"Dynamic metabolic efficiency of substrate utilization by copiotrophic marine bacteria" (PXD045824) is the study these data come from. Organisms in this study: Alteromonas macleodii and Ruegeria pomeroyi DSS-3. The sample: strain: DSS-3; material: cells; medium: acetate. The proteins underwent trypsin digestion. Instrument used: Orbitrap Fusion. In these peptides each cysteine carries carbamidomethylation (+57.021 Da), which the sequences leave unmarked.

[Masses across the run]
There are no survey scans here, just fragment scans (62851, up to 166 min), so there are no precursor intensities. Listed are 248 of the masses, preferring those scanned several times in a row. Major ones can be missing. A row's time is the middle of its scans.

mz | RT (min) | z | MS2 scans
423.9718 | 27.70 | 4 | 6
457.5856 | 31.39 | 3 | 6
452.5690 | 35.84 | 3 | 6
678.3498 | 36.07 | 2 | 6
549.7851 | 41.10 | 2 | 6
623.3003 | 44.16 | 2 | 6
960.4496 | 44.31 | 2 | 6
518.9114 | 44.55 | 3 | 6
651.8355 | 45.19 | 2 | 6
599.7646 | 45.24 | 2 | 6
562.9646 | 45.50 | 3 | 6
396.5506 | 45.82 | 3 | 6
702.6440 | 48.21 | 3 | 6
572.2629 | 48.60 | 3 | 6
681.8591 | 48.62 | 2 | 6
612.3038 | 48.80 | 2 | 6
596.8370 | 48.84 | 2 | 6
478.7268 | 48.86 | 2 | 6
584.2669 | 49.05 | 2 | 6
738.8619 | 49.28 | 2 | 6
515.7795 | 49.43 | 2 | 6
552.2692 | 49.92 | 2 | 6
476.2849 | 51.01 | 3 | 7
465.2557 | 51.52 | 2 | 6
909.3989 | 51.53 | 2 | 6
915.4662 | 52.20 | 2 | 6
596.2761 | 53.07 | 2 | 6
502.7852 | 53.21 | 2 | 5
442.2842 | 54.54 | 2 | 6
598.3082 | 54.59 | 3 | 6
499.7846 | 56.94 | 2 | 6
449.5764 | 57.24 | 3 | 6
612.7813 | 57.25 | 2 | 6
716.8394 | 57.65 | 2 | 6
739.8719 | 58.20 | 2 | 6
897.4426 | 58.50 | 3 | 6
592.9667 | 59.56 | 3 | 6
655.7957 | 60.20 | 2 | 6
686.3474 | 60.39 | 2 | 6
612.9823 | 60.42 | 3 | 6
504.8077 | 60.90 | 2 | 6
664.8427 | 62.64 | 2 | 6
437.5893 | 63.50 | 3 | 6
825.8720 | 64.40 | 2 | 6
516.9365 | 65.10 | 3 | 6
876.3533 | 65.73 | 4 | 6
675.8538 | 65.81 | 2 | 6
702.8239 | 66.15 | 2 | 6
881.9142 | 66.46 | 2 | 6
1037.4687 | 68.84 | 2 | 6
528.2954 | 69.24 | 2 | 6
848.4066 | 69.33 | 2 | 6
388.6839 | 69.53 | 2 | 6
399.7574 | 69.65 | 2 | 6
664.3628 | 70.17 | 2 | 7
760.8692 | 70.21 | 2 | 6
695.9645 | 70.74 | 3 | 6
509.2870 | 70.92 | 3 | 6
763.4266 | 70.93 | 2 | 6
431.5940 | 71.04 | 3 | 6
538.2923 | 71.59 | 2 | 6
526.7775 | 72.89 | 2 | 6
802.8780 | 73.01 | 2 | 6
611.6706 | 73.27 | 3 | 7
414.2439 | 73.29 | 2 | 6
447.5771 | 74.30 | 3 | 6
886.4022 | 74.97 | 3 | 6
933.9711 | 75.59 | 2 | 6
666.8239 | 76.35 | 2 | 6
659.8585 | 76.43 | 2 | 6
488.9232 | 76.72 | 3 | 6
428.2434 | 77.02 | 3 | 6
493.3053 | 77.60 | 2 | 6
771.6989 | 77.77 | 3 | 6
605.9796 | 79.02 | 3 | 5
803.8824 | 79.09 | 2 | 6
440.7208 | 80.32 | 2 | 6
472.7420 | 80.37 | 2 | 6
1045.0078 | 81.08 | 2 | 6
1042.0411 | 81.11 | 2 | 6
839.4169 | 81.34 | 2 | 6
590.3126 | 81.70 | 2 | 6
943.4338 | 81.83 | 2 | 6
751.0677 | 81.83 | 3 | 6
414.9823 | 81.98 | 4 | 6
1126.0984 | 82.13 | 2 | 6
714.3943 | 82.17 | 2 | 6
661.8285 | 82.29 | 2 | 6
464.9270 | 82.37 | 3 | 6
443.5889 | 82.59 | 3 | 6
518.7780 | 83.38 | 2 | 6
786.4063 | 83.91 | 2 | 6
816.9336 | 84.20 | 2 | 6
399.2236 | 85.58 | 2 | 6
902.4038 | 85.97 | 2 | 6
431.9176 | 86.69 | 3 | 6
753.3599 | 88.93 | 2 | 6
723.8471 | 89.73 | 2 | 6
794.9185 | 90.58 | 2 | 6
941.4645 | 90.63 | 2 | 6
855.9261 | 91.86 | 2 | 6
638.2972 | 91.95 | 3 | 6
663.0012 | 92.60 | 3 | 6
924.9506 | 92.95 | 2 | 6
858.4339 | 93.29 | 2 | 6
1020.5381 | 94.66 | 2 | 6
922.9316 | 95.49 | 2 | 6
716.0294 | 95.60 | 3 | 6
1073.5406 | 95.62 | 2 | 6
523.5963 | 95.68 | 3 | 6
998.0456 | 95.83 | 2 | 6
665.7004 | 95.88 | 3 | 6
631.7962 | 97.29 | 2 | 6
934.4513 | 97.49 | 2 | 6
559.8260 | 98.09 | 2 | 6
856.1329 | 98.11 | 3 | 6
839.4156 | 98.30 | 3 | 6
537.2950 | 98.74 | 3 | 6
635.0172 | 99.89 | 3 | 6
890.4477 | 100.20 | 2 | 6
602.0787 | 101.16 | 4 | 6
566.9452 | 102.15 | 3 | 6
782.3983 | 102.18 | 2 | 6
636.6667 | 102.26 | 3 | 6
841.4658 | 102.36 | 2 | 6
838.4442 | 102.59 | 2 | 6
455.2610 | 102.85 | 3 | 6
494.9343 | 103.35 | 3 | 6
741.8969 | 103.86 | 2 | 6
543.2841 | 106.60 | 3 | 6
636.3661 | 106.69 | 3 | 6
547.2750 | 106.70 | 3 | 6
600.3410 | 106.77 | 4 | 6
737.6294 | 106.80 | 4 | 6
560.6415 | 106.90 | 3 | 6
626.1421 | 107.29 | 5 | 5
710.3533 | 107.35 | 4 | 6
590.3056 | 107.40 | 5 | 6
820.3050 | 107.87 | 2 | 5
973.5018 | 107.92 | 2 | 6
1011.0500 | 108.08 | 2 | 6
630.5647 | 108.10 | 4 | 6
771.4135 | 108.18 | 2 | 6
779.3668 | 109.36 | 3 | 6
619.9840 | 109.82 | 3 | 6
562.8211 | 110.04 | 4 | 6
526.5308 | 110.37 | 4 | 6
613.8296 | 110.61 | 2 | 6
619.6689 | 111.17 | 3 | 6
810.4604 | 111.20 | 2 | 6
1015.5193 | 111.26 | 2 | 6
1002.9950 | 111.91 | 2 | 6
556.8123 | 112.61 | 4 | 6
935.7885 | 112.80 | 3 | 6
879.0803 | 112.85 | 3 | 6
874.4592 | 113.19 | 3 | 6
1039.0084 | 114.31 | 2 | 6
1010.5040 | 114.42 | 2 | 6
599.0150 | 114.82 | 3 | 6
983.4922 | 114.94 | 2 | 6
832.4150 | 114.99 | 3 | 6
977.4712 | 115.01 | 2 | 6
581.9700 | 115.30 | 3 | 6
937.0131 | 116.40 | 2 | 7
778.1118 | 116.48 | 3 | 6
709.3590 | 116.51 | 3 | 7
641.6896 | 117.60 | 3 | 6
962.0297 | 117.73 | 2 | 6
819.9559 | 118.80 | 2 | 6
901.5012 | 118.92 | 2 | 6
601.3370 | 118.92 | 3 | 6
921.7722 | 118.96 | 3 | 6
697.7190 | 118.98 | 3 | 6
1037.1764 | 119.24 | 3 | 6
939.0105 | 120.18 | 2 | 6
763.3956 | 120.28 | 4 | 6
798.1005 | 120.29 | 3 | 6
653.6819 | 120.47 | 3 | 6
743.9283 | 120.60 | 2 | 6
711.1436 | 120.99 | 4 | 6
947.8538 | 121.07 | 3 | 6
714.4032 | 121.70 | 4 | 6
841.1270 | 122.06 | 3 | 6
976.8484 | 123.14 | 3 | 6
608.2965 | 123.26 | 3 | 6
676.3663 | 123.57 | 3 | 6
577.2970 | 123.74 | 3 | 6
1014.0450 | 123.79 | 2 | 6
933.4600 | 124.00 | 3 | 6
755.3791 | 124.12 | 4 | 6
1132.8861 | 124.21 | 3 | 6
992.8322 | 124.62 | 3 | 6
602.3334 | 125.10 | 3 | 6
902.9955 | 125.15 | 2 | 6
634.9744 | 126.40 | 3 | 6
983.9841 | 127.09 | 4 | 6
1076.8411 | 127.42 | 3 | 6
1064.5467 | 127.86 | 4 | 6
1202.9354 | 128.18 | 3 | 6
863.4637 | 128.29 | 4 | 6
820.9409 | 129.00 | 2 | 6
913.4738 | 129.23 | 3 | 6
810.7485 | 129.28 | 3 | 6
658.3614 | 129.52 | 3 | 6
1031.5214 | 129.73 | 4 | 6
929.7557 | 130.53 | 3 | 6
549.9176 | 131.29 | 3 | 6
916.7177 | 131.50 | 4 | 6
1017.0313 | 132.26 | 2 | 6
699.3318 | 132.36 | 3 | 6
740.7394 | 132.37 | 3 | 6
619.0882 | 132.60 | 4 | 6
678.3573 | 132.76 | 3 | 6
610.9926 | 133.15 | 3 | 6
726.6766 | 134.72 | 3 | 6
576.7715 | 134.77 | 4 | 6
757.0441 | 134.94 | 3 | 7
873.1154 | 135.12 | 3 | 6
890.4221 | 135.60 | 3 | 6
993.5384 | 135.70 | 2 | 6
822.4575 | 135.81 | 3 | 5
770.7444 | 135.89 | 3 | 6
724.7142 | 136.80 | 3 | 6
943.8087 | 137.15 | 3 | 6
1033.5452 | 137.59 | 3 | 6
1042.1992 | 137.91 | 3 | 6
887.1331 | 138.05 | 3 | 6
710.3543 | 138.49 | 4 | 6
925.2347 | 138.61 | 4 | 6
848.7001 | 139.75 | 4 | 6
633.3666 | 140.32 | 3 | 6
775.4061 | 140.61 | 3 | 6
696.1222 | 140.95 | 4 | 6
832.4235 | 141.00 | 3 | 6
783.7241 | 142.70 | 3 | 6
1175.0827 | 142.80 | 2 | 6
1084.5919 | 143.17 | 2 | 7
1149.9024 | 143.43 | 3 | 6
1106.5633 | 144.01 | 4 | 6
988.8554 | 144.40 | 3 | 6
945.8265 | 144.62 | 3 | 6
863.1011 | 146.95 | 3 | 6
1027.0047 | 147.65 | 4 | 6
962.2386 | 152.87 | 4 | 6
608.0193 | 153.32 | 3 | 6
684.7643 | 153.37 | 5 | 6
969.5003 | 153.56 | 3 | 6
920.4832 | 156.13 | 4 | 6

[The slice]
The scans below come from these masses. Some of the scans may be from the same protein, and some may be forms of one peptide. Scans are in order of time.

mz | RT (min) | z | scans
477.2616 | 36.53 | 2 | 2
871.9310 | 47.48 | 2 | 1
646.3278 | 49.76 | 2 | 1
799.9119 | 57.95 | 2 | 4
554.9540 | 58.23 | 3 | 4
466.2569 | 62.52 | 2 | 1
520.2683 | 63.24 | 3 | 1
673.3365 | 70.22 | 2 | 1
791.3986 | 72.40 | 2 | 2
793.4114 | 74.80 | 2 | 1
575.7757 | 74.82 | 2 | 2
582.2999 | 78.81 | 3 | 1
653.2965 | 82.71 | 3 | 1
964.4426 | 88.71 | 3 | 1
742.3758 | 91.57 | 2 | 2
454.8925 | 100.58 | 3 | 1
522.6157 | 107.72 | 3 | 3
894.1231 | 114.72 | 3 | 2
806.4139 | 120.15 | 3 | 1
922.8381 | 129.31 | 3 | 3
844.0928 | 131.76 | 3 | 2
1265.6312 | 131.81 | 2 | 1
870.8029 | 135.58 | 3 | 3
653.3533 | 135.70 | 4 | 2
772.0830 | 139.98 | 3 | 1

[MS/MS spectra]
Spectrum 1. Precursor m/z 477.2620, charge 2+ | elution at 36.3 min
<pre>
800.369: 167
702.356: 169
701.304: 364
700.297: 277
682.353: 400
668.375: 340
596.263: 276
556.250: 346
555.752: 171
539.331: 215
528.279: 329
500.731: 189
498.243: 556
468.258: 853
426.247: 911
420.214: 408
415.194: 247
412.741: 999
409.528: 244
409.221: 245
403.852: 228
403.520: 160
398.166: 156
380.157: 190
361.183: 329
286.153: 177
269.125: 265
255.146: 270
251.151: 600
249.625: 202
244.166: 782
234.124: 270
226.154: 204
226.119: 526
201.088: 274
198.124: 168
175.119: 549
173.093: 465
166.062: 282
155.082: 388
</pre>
Peak labels: 175.119 y_1 +R, 426.247 y_4 +PGP, 539.331 y_5 +I, 668.375 y_6 +E, 412.741 y_7++ +R, 286.153 b_2 +ER, 415.194 b_3 +E, 528.279 b_4 +I, 682.353 b_6 +PG, 255.146 y_2-NH3, 409.221 y_4-NH3, 269.125 b_2-NH3, 398.166 b_3-NH3, 468.258 p-H2O++, 155.082 int(PG)
Proposed sequence: EREIPGPR [almost certain, 99%]

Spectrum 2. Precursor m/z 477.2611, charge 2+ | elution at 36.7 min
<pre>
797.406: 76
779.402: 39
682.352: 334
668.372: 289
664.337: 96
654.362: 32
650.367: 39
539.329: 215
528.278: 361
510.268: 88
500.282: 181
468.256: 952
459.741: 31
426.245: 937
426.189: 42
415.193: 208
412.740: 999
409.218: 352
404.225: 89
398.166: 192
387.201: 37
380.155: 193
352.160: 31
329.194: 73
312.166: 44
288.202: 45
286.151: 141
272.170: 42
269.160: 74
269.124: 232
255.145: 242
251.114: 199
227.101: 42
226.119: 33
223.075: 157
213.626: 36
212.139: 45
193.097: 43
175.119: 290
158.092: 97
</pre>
The same precursor as scan 1 and at about the same time. Shared peaks include that scan's b_3, b_4, b_6, y_1, y_4, y_5, y_6 and y_7++.
Peak labels: 175.119 y_1 +R, 272.170 y_2 +P, 329.194 y_3 +G, 426.245 y_4 +P, 213.626 y_4++, 539.329 y_5 +I, 668.372 y_6 +E, 412.740 y_7++ +R, 286.151 b_2 +ER, 415.193 b_3 +E, 528.278 b_4 +I, 682.352 b_6 +PG, 779.402 b_7 +P, 158.092 y_1-NH3, 255.145 y_2-NH3, 312.166 y_3-NH3, 409.218 y_4-NH3, 650.367 y_6-H2O, 404.225 y_7-NH3++, 269.124 b_2-NH3, 398.166 b_3-NH3, 510.268 b_4-H2O, 664.337 b_6-H2O, 387.201 a_3, 500.282 a_4, 468.256 p-H2O++
Proposed sequence: EREIPGPR [almost certain, 99%]

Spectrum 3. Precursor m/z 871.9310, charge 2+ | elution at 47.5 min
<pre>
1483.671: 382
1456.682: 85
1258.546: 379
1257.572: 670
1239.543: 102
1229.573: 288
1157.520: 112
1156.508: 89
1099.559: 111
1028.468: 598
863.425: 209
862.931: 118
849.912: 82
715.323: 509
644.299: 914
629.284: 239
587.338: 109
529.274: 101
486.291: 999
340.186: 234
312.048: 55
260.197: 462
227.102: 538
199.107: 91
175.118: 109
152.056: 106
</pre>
Peak labels: 260.197 y_2 +IK, 486.291 y_4 +PE, 587.338 y_5 +T, 1099.559 y_10, 529.274 b_5, 644.299 b_6 +D, 715.323 b_7 +A, 1028.468 b_10 +PTD, 1156.508 b_11 +Q, 1257.572 b_12 +T, 629.284 b_12++, 1483.671 b_14 +PE, 1239.543 b_12-H2O, 1229.573 a_12, 862.931 p-H2O++, 863.425 p-NH3++, 199.107 int(PT), 227.102 int(PE), 340.186 int(PEI), 1157.520 b_11 isotope
Proposed sequence: RAATEDAPTDQTPEIK [highly likely, 90%]

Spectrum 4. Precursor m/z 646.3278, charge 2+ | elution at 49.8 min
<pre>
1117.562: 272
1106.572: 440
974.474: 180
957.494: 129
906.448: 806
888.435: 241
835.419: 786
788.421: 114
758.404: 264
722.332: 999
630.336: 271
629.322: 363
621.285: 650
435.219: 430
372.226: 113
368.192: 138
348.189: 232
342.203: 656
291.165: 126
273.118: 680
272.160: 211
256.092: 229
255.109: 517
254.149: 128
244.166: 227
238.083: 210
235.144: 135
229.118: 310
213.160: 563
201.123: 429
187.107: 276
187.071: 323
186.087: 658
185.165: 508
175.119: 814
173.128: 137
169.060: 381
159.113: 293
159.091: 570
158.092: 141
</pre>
Peak labels: 291.165 y_3 +SGK, 348.189 y_4 +G, 435.219 y_5 +S, 621.285 y_7 +GE, 722.332 y_8 +T, 835.419 y_9 +L, 906.448 y_10 +A, 1106.572 y_12 +SL, 186.087 b_2 +GQ, 273.118 b_3 +S, 187.107 y_2-NH3, 888.435 y_10-H2O, 169.060 b_2-NH3, 255.109 b_3-H2O, 256.092 b_3-NH3, 368.192 b_4-H2O, 158.092 a_2, 173.128 int(SL-CO), 187.071 int(GE), 201.123 int(SL), 254.149 int(SLA-H2O), 272.160 int(SLA)
Proposed sequence: GQSLALTGESGSGK [almost certain, 99%]

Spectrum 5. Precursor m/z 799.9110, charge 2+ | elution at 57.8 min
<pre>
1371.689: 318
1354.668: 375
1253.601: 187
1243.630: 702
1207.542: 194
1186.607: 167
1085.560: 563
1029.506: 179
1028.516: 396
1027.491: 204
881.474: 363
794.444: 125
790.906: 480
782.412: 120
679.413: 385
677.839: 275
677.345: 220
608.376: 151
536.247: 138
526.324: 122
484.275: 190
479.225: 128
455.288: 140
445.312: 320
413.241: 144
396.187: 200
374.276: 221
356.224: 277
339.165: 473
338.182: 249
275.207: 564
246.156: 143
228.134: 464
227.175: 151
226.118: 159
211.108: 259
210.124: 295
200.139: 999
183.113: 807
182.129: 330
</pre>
Peak labels: 275.207 y_2 +KK, 374.276 y_3 +V, 445.312 y_4 +A, 608.376 y_5 +Y, 679.413 y_6 +A, 794.444 y_7 +D, 881.474 y_8 +S, 1085.560 y_10 +GF, 1186.607 y_11 +T, 1243.630 y_12 +G, 1371.689 y_13 +Q, 228.134 b_2 +QV, 1354.668 y_13-NH3, 677.345 y_13-H2O++, 677.839 y_13-NH3++, 210.124 b_2-H2O, 211.108 b_2-NH3, 338.182 b_3-H2O, 339.165 b_3-NH3, 396.187 b_4-NH3, 1207.542 b_12-H2O, 200.139 a_2, 790.906 p-H2O++
Proposed sequence: QVQGTGFSDAYAVKK [almost certain, 99%]

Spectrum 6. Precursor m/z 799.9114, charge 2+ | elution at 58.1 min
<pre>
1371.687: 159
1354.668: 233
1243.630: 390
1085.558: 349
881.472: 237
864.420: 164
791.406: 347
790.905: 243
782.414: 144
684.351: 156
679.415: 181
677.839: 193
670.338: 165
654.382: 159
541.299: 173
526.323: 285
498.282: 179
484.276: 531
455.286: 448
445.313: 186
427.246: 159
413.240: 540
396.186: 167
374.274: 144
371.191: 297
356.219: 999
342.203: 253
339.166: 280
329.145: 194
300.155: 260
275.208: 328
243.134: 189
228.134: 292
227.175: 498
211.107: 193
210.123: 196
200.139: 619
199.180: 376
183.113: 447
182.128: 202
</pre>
The same precursor as scan 5 and at about the same time. The peaks in common include that scan's y_2, y_3, y_4, y_6, y_8, y_10, y_12 and y_13.
Peak labels: 275.208 y_2 +KK, 374.274 y_3 +V, 445.313 y_4 +A, 679.415 y_6 +AY, 881.472 y_8 +SD, 1085.558 y_10 +GF, 1243.630 y_12 +GT, 1371.687 y_13 +Q, 228.134 b_2 +QV, 1354.668 y_13-NH3, 677.839 y_13-NH3++, 210.123 b_2-H2O, 211.107 b_2-NH3, 339.166 b_3-NH3, 396.186 b_4-NH3, 200.139 a_2, 790.905 p-H2O++, 791.406 p-NH3++
Proposed sequence: QVQGTGFSDAYAVKK [almost certain, 99%]

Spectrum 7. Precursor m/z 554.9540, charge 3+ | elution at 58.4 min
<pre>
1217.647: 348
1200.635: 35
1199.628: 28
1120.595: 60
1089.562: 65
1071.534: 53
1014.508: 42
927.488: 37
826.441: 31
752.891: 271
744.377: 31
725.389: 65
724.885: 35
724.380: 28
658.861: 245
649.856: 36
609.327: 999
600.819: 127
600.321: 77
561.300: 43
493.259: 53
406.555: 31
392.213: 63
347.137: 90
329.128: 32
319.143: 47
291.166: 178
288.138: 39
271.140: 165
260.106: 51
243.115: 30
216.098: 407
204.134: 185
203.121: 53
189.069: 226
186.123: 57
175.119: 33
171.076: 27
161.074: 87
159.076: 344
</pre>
Peak labels: 204.134 y_2 +GK, 291.166 y_3 +S, 392.213 y_4 +T, 493.259 y_5 +T, 1120.595 y_10, 1217.647 y_11 +P, 609.327 y_11++, 658.861 y_12++ +V, 724.380 y_13++ +M, 752.891 y_14++ +G, 159.076 b_2 +SA, 216.098 b_3 +G, 347.137 b_4 +M, 186.123 y_2-H2O, 1199.628 y_11-H2O, 600.321 y_11-H2O++, 600.819 y_11-NH3++, 649.856 y_12-H2O++, 744.377 y_14-NH3++, 329.128 b_4-H2O, 319.143 a_4, 161.074 int(GM-CO), 189.069 int(GM), 260.106 int(AGM), 288.138 int(GMV), 725.389 int(PTIRQE), 724.885 y_13++ isotope, 1200.635 y_11-H2O isotope
Proposed sequence: SAGMVPTIRQETTSGK [almost certain, 99%]

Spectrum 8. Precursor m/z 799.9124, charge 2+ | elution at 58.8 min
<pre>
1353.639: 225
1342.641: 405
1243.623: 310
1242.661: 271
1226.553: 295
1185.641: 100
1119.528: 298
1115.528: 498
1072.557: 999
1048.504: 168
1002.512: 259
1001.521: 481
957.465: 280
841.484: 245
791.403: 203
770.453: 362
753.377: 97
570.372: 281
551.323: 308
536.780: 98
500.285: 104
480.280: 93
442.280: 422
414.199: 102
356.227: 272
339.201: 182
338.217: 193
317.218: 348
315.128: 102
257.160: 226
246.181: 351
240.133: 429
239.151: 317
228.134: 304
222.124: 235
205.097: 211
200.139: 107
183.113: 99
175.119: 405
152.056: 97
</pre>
Peak labels: 246.181 y_2 +VK, 317.218 y_3 +A, 480.280 y_4 +Y, 551.323 y_5 +A, 753.377 y_7 +SD, 957.465 y_9 +GF, 1115.528 y_11 +GT, 257.160 b_2 +KQ, 356.227 b_3 +V, 1048.504 b_10, 1353.639 b_13 +AYA, 239.151 b_2-H2O, 240.133 b_2-NH3, 338.217 b_3-H2O, 339.201 b_3-NH3, 791.403 p-NH3++, 200.139 int(QV-CO), 205.097 int(GF), 228.134 int(QV)
Proposed sequence: KQVQGTGFSDAYAVK [almost certain, 99%]

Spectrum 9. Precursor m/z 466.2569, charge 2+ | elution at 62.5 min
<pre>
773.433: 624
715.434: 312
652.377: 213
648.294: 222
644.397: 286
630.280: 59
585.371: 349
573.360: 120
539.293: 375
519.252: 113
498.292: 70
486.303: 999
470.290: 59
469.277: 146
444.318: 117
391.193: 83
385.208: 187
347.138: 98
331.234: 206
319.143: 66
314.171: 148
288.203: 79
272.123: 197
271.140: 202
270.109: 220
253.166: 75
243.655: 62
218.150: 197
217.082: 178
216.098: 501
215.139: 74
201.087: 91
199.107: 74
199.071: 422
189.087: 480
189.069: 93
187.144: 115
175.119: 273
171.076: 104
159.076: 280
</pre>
Against scan 7, the neutral mass is about 731.34 Da lighter. The peaks in common include scan 7's b_2, b_3 and b_4. Moved by the same mass, divided by the ion's charge: scan 7's y_11 to 486.303 (y_4 here), y_11++ to 243.655 (y_4++ here).
Peak labels: 175.119 y_1 +R, 288.203 y_2 +I, 486.303 y_4 +PT, 243.655 y_4++, 585.371 y_5 +V, 773.433 y_7 +GM, 159.076 b_2 +SA, 216.098 b_3 +G, 347.138 b_4 +M, 469.277 y_4-NH3, 319.143 a_4
Proposed sequence: SAGMVPTIR [highly likely, 90%]

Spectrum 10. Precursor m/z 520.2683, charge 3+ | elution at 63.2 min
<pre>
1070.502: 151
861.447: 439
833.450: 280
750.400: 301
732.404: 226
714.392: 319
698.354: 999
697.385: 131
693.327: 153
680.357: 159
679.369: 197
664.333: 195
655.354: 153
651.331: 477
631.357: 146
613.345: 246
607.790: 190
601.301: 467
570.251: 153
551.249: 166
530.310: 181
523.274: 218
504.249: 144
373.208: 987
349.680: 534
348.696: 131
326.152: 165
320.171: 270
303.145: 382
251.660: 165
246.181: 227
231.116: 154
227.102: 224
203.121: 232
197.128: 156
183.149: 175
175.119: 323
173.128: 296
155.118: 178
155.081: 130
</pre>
Peak labels: 373.208 y_3 +PEK, 504.249 y_4 +M, 601.301 y_5 +P, 698.354 y_6 +P, 349.680 y_6++, 320.171 b_2 +YR, 530.310 b_4 +PL, 631.357 b_5 +T, 732.404 b_6 +T, 861.447 b_7 +E, 303.145 b_2-NH3, 613.345 b_5-H2O, 714.392 b_6-H2O, 833.450 a_7, 227.102 int(EP), 326.152 int(PPM)
Proposed sequence: YRPLTTEPPMPEK [almost certain, 99%]
Likely also present: VPASGATLIVGAPNHR/3 at m/z 520.63, with 175.119 y_1, 197.128 b_2, 523.274 y_4, 651.331 y_6, 697.385 b_8, 750.400 y_7

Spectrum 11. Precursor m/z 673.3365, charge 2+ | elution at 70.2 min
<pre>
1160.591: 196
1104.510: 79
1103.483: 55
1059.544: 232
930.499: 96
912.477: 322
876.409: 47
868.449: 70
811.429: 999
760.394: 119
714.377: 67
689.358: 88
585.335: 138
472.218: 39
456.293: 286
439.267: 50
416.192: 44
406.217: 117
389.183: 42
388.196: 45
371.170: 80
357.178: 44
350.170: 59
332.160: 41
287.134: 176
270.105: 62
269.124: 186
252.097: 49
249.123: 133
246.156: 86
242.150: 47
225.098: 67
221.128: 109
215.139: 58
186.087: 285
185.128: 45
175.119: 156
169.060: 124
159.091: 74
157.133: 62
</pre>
Peak labels: 175.119 y_1 +R, 246.156 y_2 +A, 456.293 y_4 +PL, 585.335 y_5 +E, 714.377 y_6 +E, 811.429 y_7 +P, 406.217 y_7++, 912.477 y_8 +T, 1059.544 y_9 +F, 1160.591 y_10 +T, 186.087 b_2 +GQ, 287.134 b_3 +T, 439.267 y_4-NH3, 169.060 b_2-NH3, 269.124 b_3-H2O, 270.105 b_3-NH3, 416.192 b_4-H2O, 157.133 int(LA-CO), 185.128 int(LA), 221.128 int(TF-CO), 249.123 int(TF), 332.160 int(TFT-H2O), 350.170 int(TFT)
Proposed sequence: GQTFTPEEPLAR [highly likely, 90%]

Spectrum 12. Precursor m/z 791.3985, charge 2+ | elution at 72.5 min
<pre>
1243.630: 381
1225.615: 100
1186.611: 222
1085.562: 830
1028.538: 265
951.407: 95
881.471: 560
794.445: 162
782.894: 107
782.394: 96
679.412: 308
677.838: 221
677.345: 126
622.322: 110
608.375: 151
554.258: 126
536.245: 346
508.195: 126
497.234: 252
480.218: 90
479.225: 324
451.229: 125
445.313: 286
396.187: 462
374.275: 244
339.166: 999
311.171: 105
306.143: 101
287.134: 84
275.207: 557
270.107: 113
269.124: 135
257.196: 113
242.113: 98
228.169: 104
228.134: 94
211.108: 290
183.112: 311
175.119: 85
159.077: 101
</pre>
Against scan 5, the neutral mass is about 17.02 Da lighter. Recurring here: scan 5's y_4, y_5, y_6, y_7, y_8, y_10, y_11 and y_12. Moved by the same mass: scan 5's b_2 to 211.108.
Peak labels: 275.207 y_2 +KK, 374.275 y_3 +V, 445.313 y_4 +A, 608.375 y_5 +Y, 679.412 y_6 +A, 794.445 y_7 +D, 881.471 y_8 +S, 1028.538 y_9 +F, 1085.562 y_10 +G, 1186.611 y_11 +T, 1243.630 y_12 +G, 622.322 y_12++, 211.108 b_2 +(pyro)-QV, 339.166 b_3 +Q, 396.187 b_4 +G, 497.234 b_5 +T, 554.258 b_6 +G, 257.196 y_2-H2O, 1225.615 y_12-H2O, 677.345 y_13-H2O++, 677.838 y_13-NH3++, 479.225 b_5-H2O, 536.245 b_6-H2O, 183.112 a_2, 311.171 a_3, 782.394 p-H2O++, 159.077 int(GT), 228.134 int(VQ), 228.169 int(VK), 269.124 int(QGT-H2O), 287.134 int(QGT), 306.143 int(TGF), 782.894 p-H2O++ isotope
Proposed sequence: (pyro)-QVQGTGFSDAYAVKK [almost certain, 99%]

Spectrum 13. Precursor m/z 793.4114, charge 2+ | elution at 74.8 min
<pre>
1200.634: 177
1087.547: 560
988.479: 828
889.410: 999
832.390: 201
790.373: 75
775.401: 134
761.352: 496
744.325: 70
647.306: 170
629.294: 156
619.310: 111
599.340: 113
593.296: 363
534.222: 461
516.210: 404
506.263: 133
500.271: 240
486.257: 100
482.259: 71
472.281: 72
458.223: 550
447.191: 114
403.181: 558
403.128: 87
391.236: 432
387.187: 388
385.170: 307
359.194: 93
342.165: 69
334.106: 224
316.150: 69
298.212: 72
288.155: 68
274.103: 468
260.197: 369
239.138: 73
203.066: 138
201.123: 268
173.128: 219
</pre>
Peak labels: no ion series assigned
Proposed sequence: unknown
Seems to contain ions of: SDALLVVGAPNSSNSR/2 at m/z 793.91, with 203.066 b_2, 274.103 b_3, 387.187 b_4, 500.271 b_5, 599.340 b_6, 761.352 y_7, 832.390 y_8, 889.410 y_9, 988.479 y_10, 1087.547 y_11, 1200.634 y_12

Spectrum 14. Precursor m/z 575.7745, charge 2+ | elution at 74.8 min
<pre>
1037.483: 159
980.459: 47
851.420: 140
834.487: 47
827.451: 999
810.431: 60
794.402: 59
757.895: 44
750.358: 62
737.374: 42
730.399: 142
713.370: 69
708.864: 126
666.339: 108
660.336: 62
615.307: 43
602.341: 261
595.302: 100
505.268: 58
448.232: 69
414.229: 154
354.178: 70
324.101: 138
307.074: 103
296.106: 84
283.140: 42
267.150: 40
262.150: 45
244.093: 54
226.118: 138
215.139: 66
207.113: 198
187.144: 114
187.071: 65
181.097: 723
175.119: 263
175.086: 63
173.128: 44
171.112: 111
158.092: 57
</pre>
Peak labels: 175.119 y_1 +R, 602.341 y_5, 730.399 y_6 +Q, 827.451 y_7 +P, 414.229 y_7++, 324.101 b_2 +YC, 158.092 y_1-NH3, 713.370 y_6-NH3, 810.431 y_7-NH3, 296.106 a_2, 226.118 int(PQ), 283.140 int(PQG), 354.178 int(PQGA)
Proposed sequence: YCPQGALWR [almost certain, 99%]
Likely also present: IGEGGAAFLCR/2 at m/z 575.79, with 171.112 b_2, 448.232 y_3, 595.302 y_4, 666.339 y_5, 737.374 y_6, 794.402 y_7, 851.420 y_8, 980.459 y_9, 1037.483 y_10

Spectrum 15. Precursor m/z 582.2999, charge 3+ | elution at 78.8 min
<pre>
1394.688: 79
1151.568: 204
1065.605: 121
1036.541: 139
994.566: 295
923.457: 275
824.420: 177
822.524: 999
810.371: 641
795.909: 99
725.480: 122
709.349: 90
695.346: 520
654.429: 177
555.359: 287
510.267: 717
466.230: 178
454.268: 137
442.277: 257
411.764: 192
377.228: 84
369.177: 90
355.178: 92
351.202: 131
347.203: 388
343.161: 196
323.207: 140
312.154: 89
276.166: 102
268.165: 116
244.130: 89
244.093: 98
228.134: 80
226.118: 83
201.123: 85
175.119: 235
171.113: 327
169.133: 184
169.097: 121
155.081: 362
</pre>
Peak labels: 175.119 y_1 +R, 276.166 y_2 +T, 347.203 y_3 +A, 510.267 y_4 +Y, 695.346 y_6 +NA, 810.371 y_7 +D, 923.457 y_8 +L, 1036.541 y_9 +L, 1151.568 y_10 +D, 1394.688 y_12 +DK, 795.909 y_14++ +PV, 824.420 y_15++ +G, 155.081 b_2 +PG, 351.202 b_4 +PV, 466.230 b_5 +D, 709.349 b_7 +KD, 355.178 b_7++, 323.207 a_4, 244.130 int(DK), 312.154 int(PVD), 369.177 int(GPVD)
Proposed sequence: PGPVDKDLLDNAYATR [almost certain, 99%]
Likely also present: VAGDPAVLGPLR/2 at m/z 582.84, with 171.113 b_2, 228.134 b_3, 343.161 b_4, 442.277 y_4, 555.359 y_5, 654.429 y_6, 822.524 y_8, 994.566 y_10, 1065.605 y_11

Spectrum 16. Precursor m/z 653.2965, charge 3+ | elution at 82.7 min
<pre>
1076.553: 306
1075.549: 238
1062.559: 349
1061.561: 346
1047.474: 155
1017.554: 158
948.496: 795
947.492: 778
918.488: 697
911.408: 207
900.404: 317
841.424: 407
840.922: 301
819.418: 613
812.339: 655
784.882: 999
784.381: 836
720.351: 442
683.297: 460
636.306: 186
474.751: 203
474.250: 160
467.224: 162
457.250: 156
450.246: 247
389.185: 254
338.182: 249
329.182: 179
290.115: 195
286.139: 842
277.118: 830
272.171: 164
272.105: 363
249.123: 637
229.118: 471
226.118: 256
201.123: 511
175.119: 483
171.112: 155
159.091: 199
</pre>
Peak labels: 175.119 y_1 +R, 338.182 y_2 +Y, 467.224 y_3 +E, 683.297 y_5 +SE, 812.339 y_6 +E, 911.408 y_7 +V, 900.404 b_9, 1047.474 b_10 +F, 226.118 b_2-H2O
Proposed sequence: DKGLDQAGDFVESEEYR [highly likely, 90%]
Likely also present: VEGAPTLADFQR/2 at m/z 652.34, with 229.118 b_2, 286.139 b_3, 450.246 y_3, 636.306 y_5, 947.492 y_8, 1075.549 y_10

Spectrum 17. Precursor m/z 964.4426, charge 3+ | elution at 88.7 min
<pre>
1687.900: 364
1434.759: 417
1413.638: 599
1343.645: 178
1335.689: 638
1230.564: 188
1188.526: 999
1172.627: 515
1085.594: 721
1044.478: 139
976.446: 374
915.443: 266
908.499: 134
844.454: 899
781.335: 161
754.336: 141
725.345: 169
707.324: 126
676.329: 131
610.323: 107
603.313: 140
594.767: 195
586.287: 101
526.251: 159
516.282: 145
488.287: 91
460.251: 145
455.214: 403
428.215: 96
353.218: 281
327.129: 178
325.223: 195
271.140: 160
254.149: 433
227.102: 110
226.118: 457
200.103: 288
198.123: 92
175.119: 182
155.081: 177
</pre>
Peak labels: 175.119 y_1 +R, 460.251 y_4 +GLD, 676.329 y_6 +SE, 976.446 y_9 +GGW, 1188.526 y_11 +PD, 594.767 y_11++, 1413.638 y_13 +PQ, 707.324 y_13++, 200.103 b_2 +AQ, 271.140 b_3 +A, 610.323 b_6 +PEL, 725.345 b_7 +D, 327.129 int(DPN), 428.215 int(PTTQ), 455.214 int(PELD)
Proposed sequence: AQAPELDPNDPTTQPQPDGGWSEGLDR [highly likely, 90%]
Likely also present: IKPGVVYSPSLVENSIAR/2 at m/z 965.04, with 1085.594 y_10, 1172.627 y_11, 1335.689 y_12, 1434.759 y_13, 1687.900 y_16

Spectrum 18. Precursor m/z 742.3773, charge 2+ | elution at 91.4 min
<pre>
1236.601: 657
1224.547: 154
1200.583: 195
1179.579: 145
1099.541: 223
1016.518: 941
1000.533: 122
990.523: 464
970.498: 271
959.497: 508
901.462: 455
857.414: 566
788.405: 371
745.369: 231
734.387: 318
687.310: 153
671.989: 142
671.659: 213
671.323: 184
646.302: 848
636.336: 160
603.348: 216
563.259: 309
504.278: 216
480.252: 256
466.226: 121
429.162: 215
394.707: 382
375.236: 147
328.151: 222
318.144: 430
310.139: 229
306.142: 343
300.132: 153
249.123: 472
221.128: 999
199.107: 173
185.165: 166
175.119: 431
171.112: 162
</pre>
Peak labels: 175.119 y_1 +R, 687.310 y_5, 857.414 y_7 +GL, 970.498 y_8 +I, 1099.541 y_9 +E, 1200.583 y_10 +T
Proposed sequence: VSPTEIGLAYYDR [highly likely, 90%]
Likely also present: TFGYGPQMVEISR/2 at m/z 742.86, with 249.123 b_2, 306.142 b_3, 375.236 y_3, 504.278 y_4, 603.348 y_5, 734.387 y_6, 959.497 y_8, 1016.518 y_9, 1179.579 y_10, 1236.601 y_11

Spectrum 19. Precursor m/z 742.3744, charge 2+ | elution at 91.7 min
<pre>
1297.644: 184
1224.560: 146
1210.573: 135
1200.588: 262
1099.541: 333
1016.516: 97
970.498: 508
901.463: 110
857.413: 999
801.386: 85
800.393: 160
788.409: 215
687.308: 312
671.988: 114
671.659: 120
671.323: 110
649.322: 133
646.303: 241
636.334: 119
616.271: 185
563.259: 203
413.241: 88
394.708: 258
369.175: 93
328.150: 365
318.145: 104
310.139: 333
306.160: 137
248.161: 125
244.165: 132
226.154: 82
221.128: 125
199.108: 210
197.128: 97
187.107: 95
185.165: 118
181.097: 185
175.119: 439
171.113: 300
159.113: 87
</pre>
The same precursor as scan 18 and at about the same time. Recurring here: scan 18's y_1, y_5, y_7, y_8, y_9 and y_10.
Peak labels: 175.119 y_1 +R, 616.271 y_4 +YYD, 687.308 y_5 +A, 800.393 y_6 +L, 857.413 y_7 +G, 970.498 y_8 +I, 1099.541 y_9 +E, 1200.588 y_10 +T, 1297.644 y_11 +P, 649.322 y_11++, 187.107 b_2 +VS, 159.113 a_2, 171.113 int(IG), 181.097 int(PT-H2O), 199.108 int(PT), 310.139 int(PTE-H2O), 328.150 int(PTE), 413.241 int(EIGL)
Proposed sequence: VSPTEIGLAYYDR [almost certain, 99%]

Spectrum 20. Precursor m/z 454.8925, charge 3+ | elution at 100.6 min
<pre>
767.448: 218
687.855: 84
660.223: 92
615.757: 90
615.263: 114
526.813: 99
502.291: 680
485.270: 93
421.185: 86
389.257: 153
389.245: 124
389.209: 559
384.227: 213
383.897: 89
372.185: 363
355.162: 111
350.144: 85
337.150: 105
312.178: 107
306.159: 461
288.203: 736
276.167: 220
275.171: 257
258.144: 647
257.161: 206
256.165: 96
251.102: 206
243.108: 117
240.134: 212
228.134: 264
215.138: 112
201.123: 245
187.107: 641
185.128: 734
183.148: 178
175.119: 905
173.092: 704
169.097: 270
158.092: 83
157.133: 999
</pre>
Peak labels: no ion series assigned
Proposed sequence: not identified

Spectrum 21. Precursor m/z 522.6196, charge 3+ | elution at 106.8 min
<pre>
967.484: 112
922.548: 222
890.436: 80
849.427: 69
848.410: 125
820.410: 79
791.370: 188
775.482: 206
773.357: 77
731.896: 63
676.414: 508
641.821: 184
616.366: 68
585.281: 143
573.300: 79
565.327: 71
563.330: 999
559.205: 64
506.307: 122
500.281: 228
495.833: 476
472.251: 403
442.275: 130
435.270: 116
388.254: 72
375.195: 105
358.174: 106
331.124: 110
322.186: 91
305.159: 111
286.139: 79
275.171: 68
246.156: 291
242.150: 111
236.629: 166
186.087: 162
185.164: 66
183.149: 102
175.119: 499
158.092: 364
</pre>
Peak labels: 175.119 y_1 +R, 322.186 y_2 +F, 435.270 y_3 +L, 506.307 y_4 +A, 563.330 y_5 +G, 676.414 y_6 +I, 775.482 y_7 +V, 922.548 y_8 +F, 186.087 b_2 +NA, 791.370 b_7, 890.436 b_8 +V, 305.159 y_2-NH3, 773.357 b_7-H2O, 158.092 a_2, 242.150 int(IGA), 331.124 int(TND), 358.174 int(NDK)
Proposed sequence: NATNDKFVIGALFR [almost certain, 99%]

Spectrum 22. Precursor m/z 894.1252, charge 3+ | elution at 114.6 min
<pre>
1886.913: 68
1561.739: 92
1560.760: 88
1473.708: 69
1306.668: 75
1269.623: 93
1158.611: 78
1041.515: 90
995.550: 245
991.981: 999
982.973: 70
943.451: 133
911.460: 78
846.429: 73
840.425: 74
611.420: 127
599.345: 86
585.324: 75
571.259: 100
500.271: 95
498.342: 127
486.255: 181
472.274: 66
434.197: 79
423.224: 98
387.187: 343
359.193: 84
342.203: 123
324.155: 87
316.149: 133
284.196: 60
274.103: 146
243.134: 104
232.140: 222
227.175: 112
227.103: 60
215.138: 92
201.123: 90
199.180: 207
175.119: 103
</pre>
Peak labels: 175.119 y_1 +R, 232.140 y_2 +G, 434.197 y_4 +SD, 571.259 y_5 +H, 840.425 y_8 +GVL, 911.460 y_9 +A, 1269.623 y_12 +TQE, 1473.708 y_14 +GF, 943.451 y_18++, 991.981 y_19++ +P, 1041.515 y_20++ +V, 201.123 b_2 +LS, 316.149 b_3 +D, 387.187 b_4 +A, 500.271 b_5 +I, 599.345 b_6 +V, 982.973 y_19-H2O++, 359.193 a_4, 472.274 a_5, 227.103 int(PE), 274.103 int(SDA), 284.196 int(AIV), 324.155 int(PPE), 423.224 int(VPPE)
Proposed sequence: LSDAIVVPPEVSGFTQEAGVLHSDGR [almost certain, 99%]

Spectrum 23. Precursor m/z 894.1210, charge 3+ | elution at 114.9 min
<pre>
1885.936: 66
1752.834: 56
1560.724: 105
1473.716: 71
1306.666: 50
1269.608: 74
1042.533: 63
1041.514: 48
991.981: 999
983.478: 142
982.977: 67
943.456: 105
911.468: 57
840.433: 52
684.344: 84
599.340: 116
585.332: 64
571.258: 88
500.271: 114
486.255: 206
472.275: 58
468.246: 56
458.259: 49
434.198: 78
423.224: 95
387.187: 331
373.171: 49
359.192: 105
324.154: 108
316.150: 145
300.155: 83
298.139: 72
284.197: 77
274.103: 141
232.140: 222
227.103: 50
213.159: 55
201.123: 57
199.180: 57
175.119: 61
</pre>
The same precursor as scan 22 and at about the same time. The peaks in common include scan 22's y_5, y_8, y_9, y_12, y_14, y_18++, y_19++ and y_20++.
Peak labels: 175.119 y_1 +R, 232.140 y_2 +G, 434.198 y_4 +SD, 571.258 y_5 +H, 684.344 y_6 +L, 840.433 y_8 +GV, 911.468 y_9 +A, 1269.608 y_12 +TQE, 1473.716 y_14 +GF, 1560.724 y_15 +S, 943.456 y_18++ +PEV, 991.981 y_19++ +P, 1041.514 y_20++ +V, 201.123 b_2 +LS, 316.150 b_3 +D, 387.187 b_4 +A, 500.271 b_5 +I, 599.340 b_6 +V, 982.977 y_19-H2O++, 298.139 b_3-H2O, 359.192 a_4, 472.275 a_5, 213.159 int(IV), 227.103 int(PE), 274.103 int(SDA), 284.197 int(AIV), 300.155 int(DAI), 324.154 int(PPE), 373.171 int(EVSG), 423.224 int(VPPE), 983.478 y_19-H2O++ isotope
Proposed sequence: LSDAIVVPPEVSGFTQEAGVLHSDGR [almost certain, 99%]

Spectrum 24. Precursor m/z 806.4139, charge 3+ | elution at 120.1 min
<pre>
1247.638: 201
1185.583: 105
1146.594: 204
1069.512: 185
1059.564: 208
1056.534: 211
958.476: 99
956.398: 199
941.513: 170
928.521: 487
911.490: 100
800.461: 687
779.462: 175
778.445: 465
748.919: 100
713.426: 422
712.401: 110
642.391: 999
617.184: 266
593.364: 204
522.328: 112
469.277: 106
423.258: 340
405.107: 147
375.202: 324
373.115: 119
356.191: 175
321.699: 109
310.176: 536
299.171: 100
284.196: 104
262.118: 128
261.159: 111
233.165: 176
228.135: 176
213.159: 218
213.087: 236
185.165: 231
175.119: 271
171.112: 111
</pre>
Peak labels: 175.119 y_1 +R, 642.391 y_6, 321.699 y_6++, 713.426 y_7 +A, 800.461 y_8 +S, 928.521 y_9 +Q, 1059.564 y_10 +M, 1146.594 y_11 +S, 1247.638 y_12 +T, 213.159 b_2 +VL, 1069.512 b_11, 911.490 y_9-NH3, 310.176 b_3-NH3, 185.165 a_2, 171.112 int(GL), 228.135 int(LN), 284.196 int(ALV)
Proposed sequence: VLNDAGEADALVTSMQSAPSGLLR with an M+2 precursor [highly likely, 90%]

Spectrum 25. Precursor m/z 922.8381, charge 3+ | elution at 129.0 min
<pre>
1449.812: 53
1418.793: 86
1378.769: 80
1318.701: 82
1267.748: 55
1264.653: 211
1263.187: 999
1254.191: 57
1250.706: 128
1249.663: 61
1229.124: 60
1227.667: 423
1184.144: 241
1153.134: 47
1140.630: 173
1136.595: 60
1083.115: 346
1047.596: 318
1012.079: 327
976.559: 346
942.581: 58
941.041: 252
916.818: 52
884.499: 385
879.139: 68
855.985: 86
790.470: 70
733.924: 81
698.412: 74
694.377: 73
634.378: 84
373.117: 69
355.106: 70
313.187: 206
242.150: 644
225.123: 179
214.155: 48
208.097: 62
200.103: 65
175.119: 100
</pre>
Peak labels: 175.119 y_1 +R, 942.581 y_8, 1267.748 y_11 +PVE, 634.378 y_11++, 698.412 y_13++ +GA, 733.924 y_14++ +A, 790.470 y_15++ +L, 855.985 y_16++ +M, 884.499 y_17++ +G, 941.041 y_18++ +L, 976.559 y_19++ +A, 1012.079 y_20++ +A, 1047.596 y_21++ +A, 1083.115 y_22++ +A, 1140.630 y_23++ +D, 1184.144 y_24++ +S, 1227.667 y_25++ +S, 1263.187 y_26++ +A, 242.150 b_2 +IQ, 313.187 b_3 +A, 1378.769 y_13-NH3, 1449.812 y_14-NH3, 1318.701 y_27-NH3++, 225.123 b_2-NH3, 214.155 a_2, 200.103 int(QA)
Proposed sequence: IQASSDAAAALGMLAGAPVELNVTALRR [almost certain, 99%]

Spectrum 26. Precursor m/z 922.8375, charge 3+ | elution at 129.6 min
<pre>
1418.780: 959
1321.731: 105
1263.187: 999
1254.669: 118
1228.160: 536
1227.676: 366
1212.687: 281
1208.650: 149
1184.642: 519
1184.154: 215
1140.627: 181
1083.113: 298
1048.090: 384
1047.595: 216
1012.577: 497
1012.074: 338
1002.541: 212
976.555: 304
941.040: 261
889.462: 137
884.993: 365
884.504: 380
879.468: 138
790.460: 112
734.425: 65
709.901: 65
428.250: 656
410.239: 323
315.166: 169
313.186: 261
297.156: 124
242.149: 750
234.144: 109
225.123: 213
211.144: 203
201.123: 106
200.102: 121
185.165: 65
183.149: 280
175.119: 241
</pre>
The same precursor as scan 25. Shared peaks include that scan's y_19++, y_20++, y_21++, y_22++, y_23++, y_24++, y_25++ and y_26++.
Peak labels: 175.119 y_1 +R, 790.460 y_15++, 884.504 y_17++ +GM, 941.040 y_18++ +L, 976.555 y_19++ +A, 1012.074 y_20++ +A, 1047.595 y_21++ +A, 1083.113 y_22++ +A, 1140.627 y_23++ +D, 1184.154 y_24++ +S, 1227.676 y_25++ +S, 1263.187 y_26++ +A, 242.149 b_2 +IQ, 313.186 b_3 +A, 1254.669 y_26-NH3++, 225.123 b_2-NH3, 200.102 int(QA), 201.123 int(VT), 297.156 int(AGAP), 315.166 int(NVT), 428.250 int(LNVT), 1012.577 y_20++ isotope, 1048.090 y_21++ isotope
Proposed sequence: IQASSDAAAALGMLAGAPVELNVTALRR [highly likely, 90%]

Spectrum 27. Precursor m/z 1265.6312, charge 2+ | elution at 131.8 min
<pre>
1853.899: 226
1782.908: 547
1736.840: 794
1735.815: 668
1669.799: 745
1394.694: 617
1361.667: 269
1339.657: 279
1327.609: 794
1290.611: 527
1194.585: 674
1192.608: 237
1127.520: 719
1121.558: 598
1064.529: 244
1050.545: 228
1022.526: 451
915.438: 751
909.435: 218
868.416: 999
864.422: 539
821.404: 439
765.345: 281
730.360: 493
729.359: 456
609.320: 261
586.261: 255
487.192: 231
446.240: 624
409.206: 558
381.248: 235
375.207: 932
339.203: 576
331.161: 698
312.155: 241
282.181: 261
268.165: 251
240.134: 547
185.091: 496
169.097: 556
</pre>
Peak labels: 331.161 y_4, 909.435 y_10, 1022.526 y_11 +I, 1194.585 y_13 +GD, 1394.694 y_15 +SL, 1669.799 y_17 +FQ, 1782.908 y_18 +L, 1192.608 b_24++, 730.360 b_8-H2O
Proposed sequence: FGVSNTAALFQSLGDIGGEHVVPSAG [highly likely, 90%]

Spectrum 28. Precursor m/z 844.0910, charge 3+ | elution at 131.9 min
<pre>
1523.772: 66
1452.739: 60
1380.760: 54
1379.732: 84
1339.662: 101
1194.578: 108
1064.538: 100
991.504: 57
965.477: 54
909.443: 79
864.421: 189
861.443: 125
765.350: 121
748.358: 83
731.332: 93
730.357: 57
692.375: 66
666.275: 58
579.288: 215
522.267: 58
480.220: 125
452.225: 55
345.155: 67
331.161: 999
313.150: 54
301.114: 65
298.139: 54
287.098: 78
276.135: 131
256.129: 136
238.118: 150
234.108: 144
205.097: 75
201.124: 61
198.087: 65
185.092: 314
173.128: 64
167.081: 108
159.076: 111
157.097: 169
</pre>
Same neutral mass as scan 27, at another charge and at about the same time. Shared peaks include that scan's y_4, y_10 and y_13.
Peak labels: 234.108 y_3 +SAG, 331.161 y_4 +P, 909.443 y_10, 1194.578 y_13 +GDI, 205.097 b_2 +FG, 748.358 b_8, 861.443 b_9 +L, 313.150 y_4-H2O, 730.357 b_8-H2O, 731.332 b_8-NH3, 238.118 int(PSA-H2O), 256.129 int(PSA)
Proposed sequence: FGVSNTAALFQSLGDIGGEHVVPSAG [highly likely, 90%]

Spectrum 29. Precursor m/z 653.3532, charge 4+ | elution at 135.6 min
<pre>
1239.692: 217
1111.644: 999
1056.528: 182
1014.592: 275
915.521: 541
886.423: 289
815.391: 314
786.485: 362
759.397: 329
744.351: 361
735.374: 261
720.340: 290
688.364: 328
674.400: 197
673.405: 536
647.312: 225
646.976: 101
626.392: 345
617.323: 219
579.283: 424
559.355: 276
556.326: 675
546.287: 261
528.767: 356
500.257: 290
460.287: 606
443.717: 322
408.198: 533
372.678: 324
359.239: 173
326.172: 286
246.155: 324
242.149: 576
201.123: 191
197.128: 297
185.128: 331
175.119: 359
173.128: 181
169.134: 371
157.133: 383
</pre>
Compared with scan 25, the neutral mass is about 156.11 Da lighter. Recurring here: scan 25's b_2 and y_1. Shifted by that mass, divided by the ion's charge: that scan's y_8 to 786.485 (y_7 here), y_11 to 1111.644 (y_10 here), y_11++ to 556.326 (y_10++ here).
Peak labels: 175.119 y_1 +R, 359.239 y_3 +AL, 460.287 y_4 +T, 559.355 y_5 +V, 673.405 y_6 +N, 786.485 y_7 +L, 915.521 y_8 +E, 1014.592 y_9 +V, 1111.644 y_10 +P, 556.326 y_10++, 1239.692 y_12 +GA, 242.149 b_2 +IQ, 744.351 b_8, 815.391 b_9 +A, 886.423 b_10 +A, 1056.528 b_12 +LG, 157.133 int(AL-CO), 169.134 int(PV-CO), 173.128 int(VT-CO), 185.128 int(AL), 197.128 int(PV), 201.123 int(VT), 326.172 int(PVE)
Proposed sequence: IQASSDAAAALGMLAGAPVELNVTALR [almost certain, 99%]

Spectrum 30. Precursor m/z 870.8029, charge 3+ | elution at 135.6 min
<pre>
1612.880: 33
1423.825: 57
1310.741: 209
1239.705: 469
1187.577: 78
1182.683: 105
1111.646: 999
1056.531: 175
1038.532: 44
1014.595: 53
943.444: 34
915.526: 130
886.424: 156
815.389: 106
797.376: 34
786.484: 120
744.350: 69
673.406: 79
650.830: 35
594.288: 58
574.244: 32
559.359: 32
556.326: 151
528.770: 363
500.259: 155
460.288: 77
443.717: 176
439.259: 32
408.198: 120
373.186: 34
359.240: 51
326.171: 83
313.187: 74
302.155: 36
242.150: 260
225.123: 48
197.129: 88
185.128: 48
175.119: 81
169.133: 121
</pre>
The same neutral mass as scan 29, in a different charge state and at about the same time. Recurring here: scan 29's y_4, y_5, y_7, y_8, y_9, y_10, y_10++ and y_12.
Peak labels: 175.119 y_1 +R, 359.240 y_3 +AL, 460.288 y_4 +T, 559.359 y_5 +V, 786.484 y_7 +LN, 915.526 y_8 +E, 1014.595 y_9 +V, 1111.646 y_10 +P, 556.326 y_10++, 1182.683 y_11 +A, 1239.705 y_12 +G, 1310.741 y_13 +A, 1423.825 y_14 +L, 242.150 b_2 +IQ, 313.187 b_3 +A, 744.350 b_8, 815.389 b_9 +A, 886.424 b_10 +A, 1056.531 b_12 +LG, 1187.577 b_13 +M, 225.123 b_2-NH3, 797.376 b_9-H2O, 169.133 int(PV-CO), 185.128 int(AL), 197.129 int(PV), 302.155 int(LGM), 326.171 int(PVE)
Proposed sequence: IQASSDAAAALGMLAGAPVELNVTALR [almost certain, 99%]

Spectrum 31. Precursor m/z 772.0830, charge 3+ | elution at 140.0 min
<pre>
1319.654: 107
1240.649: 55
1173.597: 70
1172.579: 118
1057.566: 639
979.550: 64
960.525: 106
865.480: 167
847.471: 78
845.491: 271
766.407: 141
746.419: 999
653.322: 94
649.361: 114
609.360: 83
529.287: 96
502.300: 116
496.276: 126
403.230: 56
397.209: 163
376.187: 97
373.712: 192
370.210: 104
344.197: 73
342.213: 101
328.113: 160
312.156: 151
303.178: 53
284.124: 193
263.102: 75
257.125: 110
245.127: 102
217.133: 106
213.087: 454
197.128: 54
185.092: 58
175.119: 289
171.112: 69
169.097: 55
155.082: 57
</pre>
Peak labels: no ion series assigned
Proposed sequence: no reliable match

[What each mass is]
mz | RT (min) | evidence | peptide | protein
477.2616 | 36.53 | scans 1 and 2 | EREIPGPR | Lipoprotein, putative (Q5LPW1)
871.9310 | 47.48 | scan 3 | RAATEDAPTDQTPEIK | Glycosyltransferase 61 catalytic domain-containing protein (Q5LLQ7)
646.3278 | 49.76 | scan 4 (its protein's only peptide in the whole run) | GQSLALTGESGSGK | ABC transporter, ATP-binding protein (Q5LRE9) (rests on one peptide)
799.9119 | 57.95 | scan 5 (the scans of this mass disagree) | QVQGTGFSDAYAVKK | Lipoprotein, putative (Q5LPW1)
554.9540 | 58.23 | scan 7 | SAGMVPTIRQETTSGK | Lipoprotein, putative (Q5LPW1)
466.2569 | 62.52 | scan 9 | SAGMVPTIR | Lipoprotein, putative (Q5LPW1)
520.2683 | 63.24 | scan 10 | YRPLTTEPPMPEK | Glycosyltransferase 61 catalytic domain-containing protein (Q5LLQ7)
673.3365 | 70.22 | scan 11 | GQTFTPEEPLAR | Transcriptional regulator, LuxR family/sensory box protein (Q5LTR7)
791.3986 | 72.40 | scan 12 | (pyro)-QVQGTGFSDAYAVKK | Lipoprotein, putative (Q5LPW1)
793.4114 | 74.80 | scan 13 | unknown | -
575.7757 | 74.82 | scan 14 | YCPQGALWR | Glycosyltransferase 61 catalytic domain-containing protein (Q5LLQ7)
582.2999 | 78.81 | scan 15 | PGPVDKDLLDNAYATR | Transcriptional regulator, LuxR family/sensory box protein (Q5LTR7)
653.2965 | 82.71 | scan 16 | DKGLDQAGDFVESEEYR | Glycosyltransferase 61 catalytic domain-containing protein (Q5LLQ7)
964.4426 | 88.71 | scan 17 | AQAPELDPNDPTTQPQPDGGWSEGLDR | Glycosyltransferase 61 catalytic domain-containing protein (Q5LLQ7)
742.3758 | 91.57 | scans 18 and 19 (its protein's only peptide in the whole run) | VSPTEIGLAYYDR | Transcriptional regulator, LysR family (Q5LMH1) (rests on one peptide)
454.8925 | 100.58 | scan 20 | unknown | -
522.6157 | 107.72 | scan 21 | NATNDKFVIGALFR | Lipoprotein, putative (Q5LPW1)
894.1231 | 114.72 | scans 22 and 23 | LSDAIVVPPEVSGFTQEAGVLHSDGR | Glycosyltransferase 61 catalytic domain-containing protein (Q5LLQ7)
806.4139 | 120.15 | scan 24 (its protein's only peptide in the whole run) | VLNDAGEADALVTSMQSAPSGLLR with an M+2 precursor | Transcriptional regulator, LysR family (Q5LMH1) (rests on one peptide)
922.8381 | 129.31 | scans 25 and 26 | IQASSDAAAALGMLAGAPVELNVTALRR | Lipoprotein, putative (Q5LPW1)
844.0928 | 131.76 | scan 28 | FGVSNTAALFQSLGDIGGEHVVPSAG | Transcriptional regulator, LuxR family/sensory box protein (Q5LTR7)
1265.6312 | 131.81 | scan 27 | FGVSNTAALFQSLGDIGGEHVVPSAG | Transcriptional regulator, LuxR family/sensory box protein (Q5LTR7)
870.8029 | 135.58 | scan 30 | IQASSDAAAALGMLAGAPVELNVTALR | Lipoprotein, putative (Q5LPW1)
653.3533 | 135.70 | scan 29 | IQASSDAAAALGMLAGAPVELNVTALR | Lipoprotein, putative (Q5LPW1)
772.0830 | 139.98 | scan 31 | unknown | -

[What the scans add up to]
- Scans 1, 2, 5, 6, 7, 8, 9, 12, 21, 25, 26, 29 and 30: 8 peptides of Lipoprotein, putative (SPO2738, Q5LPW1). These scans cover residues 99-112, 114-149, 242-257 and 278-293 of its 293 residues.
- Scans 3, 10, 14, 16, 17, 22 and 23: 6 peptides of Glycosyltransferase 61 catalytic domain-containing protein (SPO3864, Q5LLQ7). These scans cover residues 2-63, 65-77, 361-377 and 392-407 of its 409 residues.
- Scans 11, 15, 27 and 28: 3 peptides of Transcriptional regulator, LuxR family/sensory box protein (SPO1346, Q5LTR7). These scans cover residues 2-17, 109-120 and 179-204 of its 204 residues.
- Scans 18, 19 and 24: 2 peptides of Transcriptional regulator, LysR family (SPO3592, Q5LMH1). These scans cover residues 56-68 and 72-95 of its 301 residues.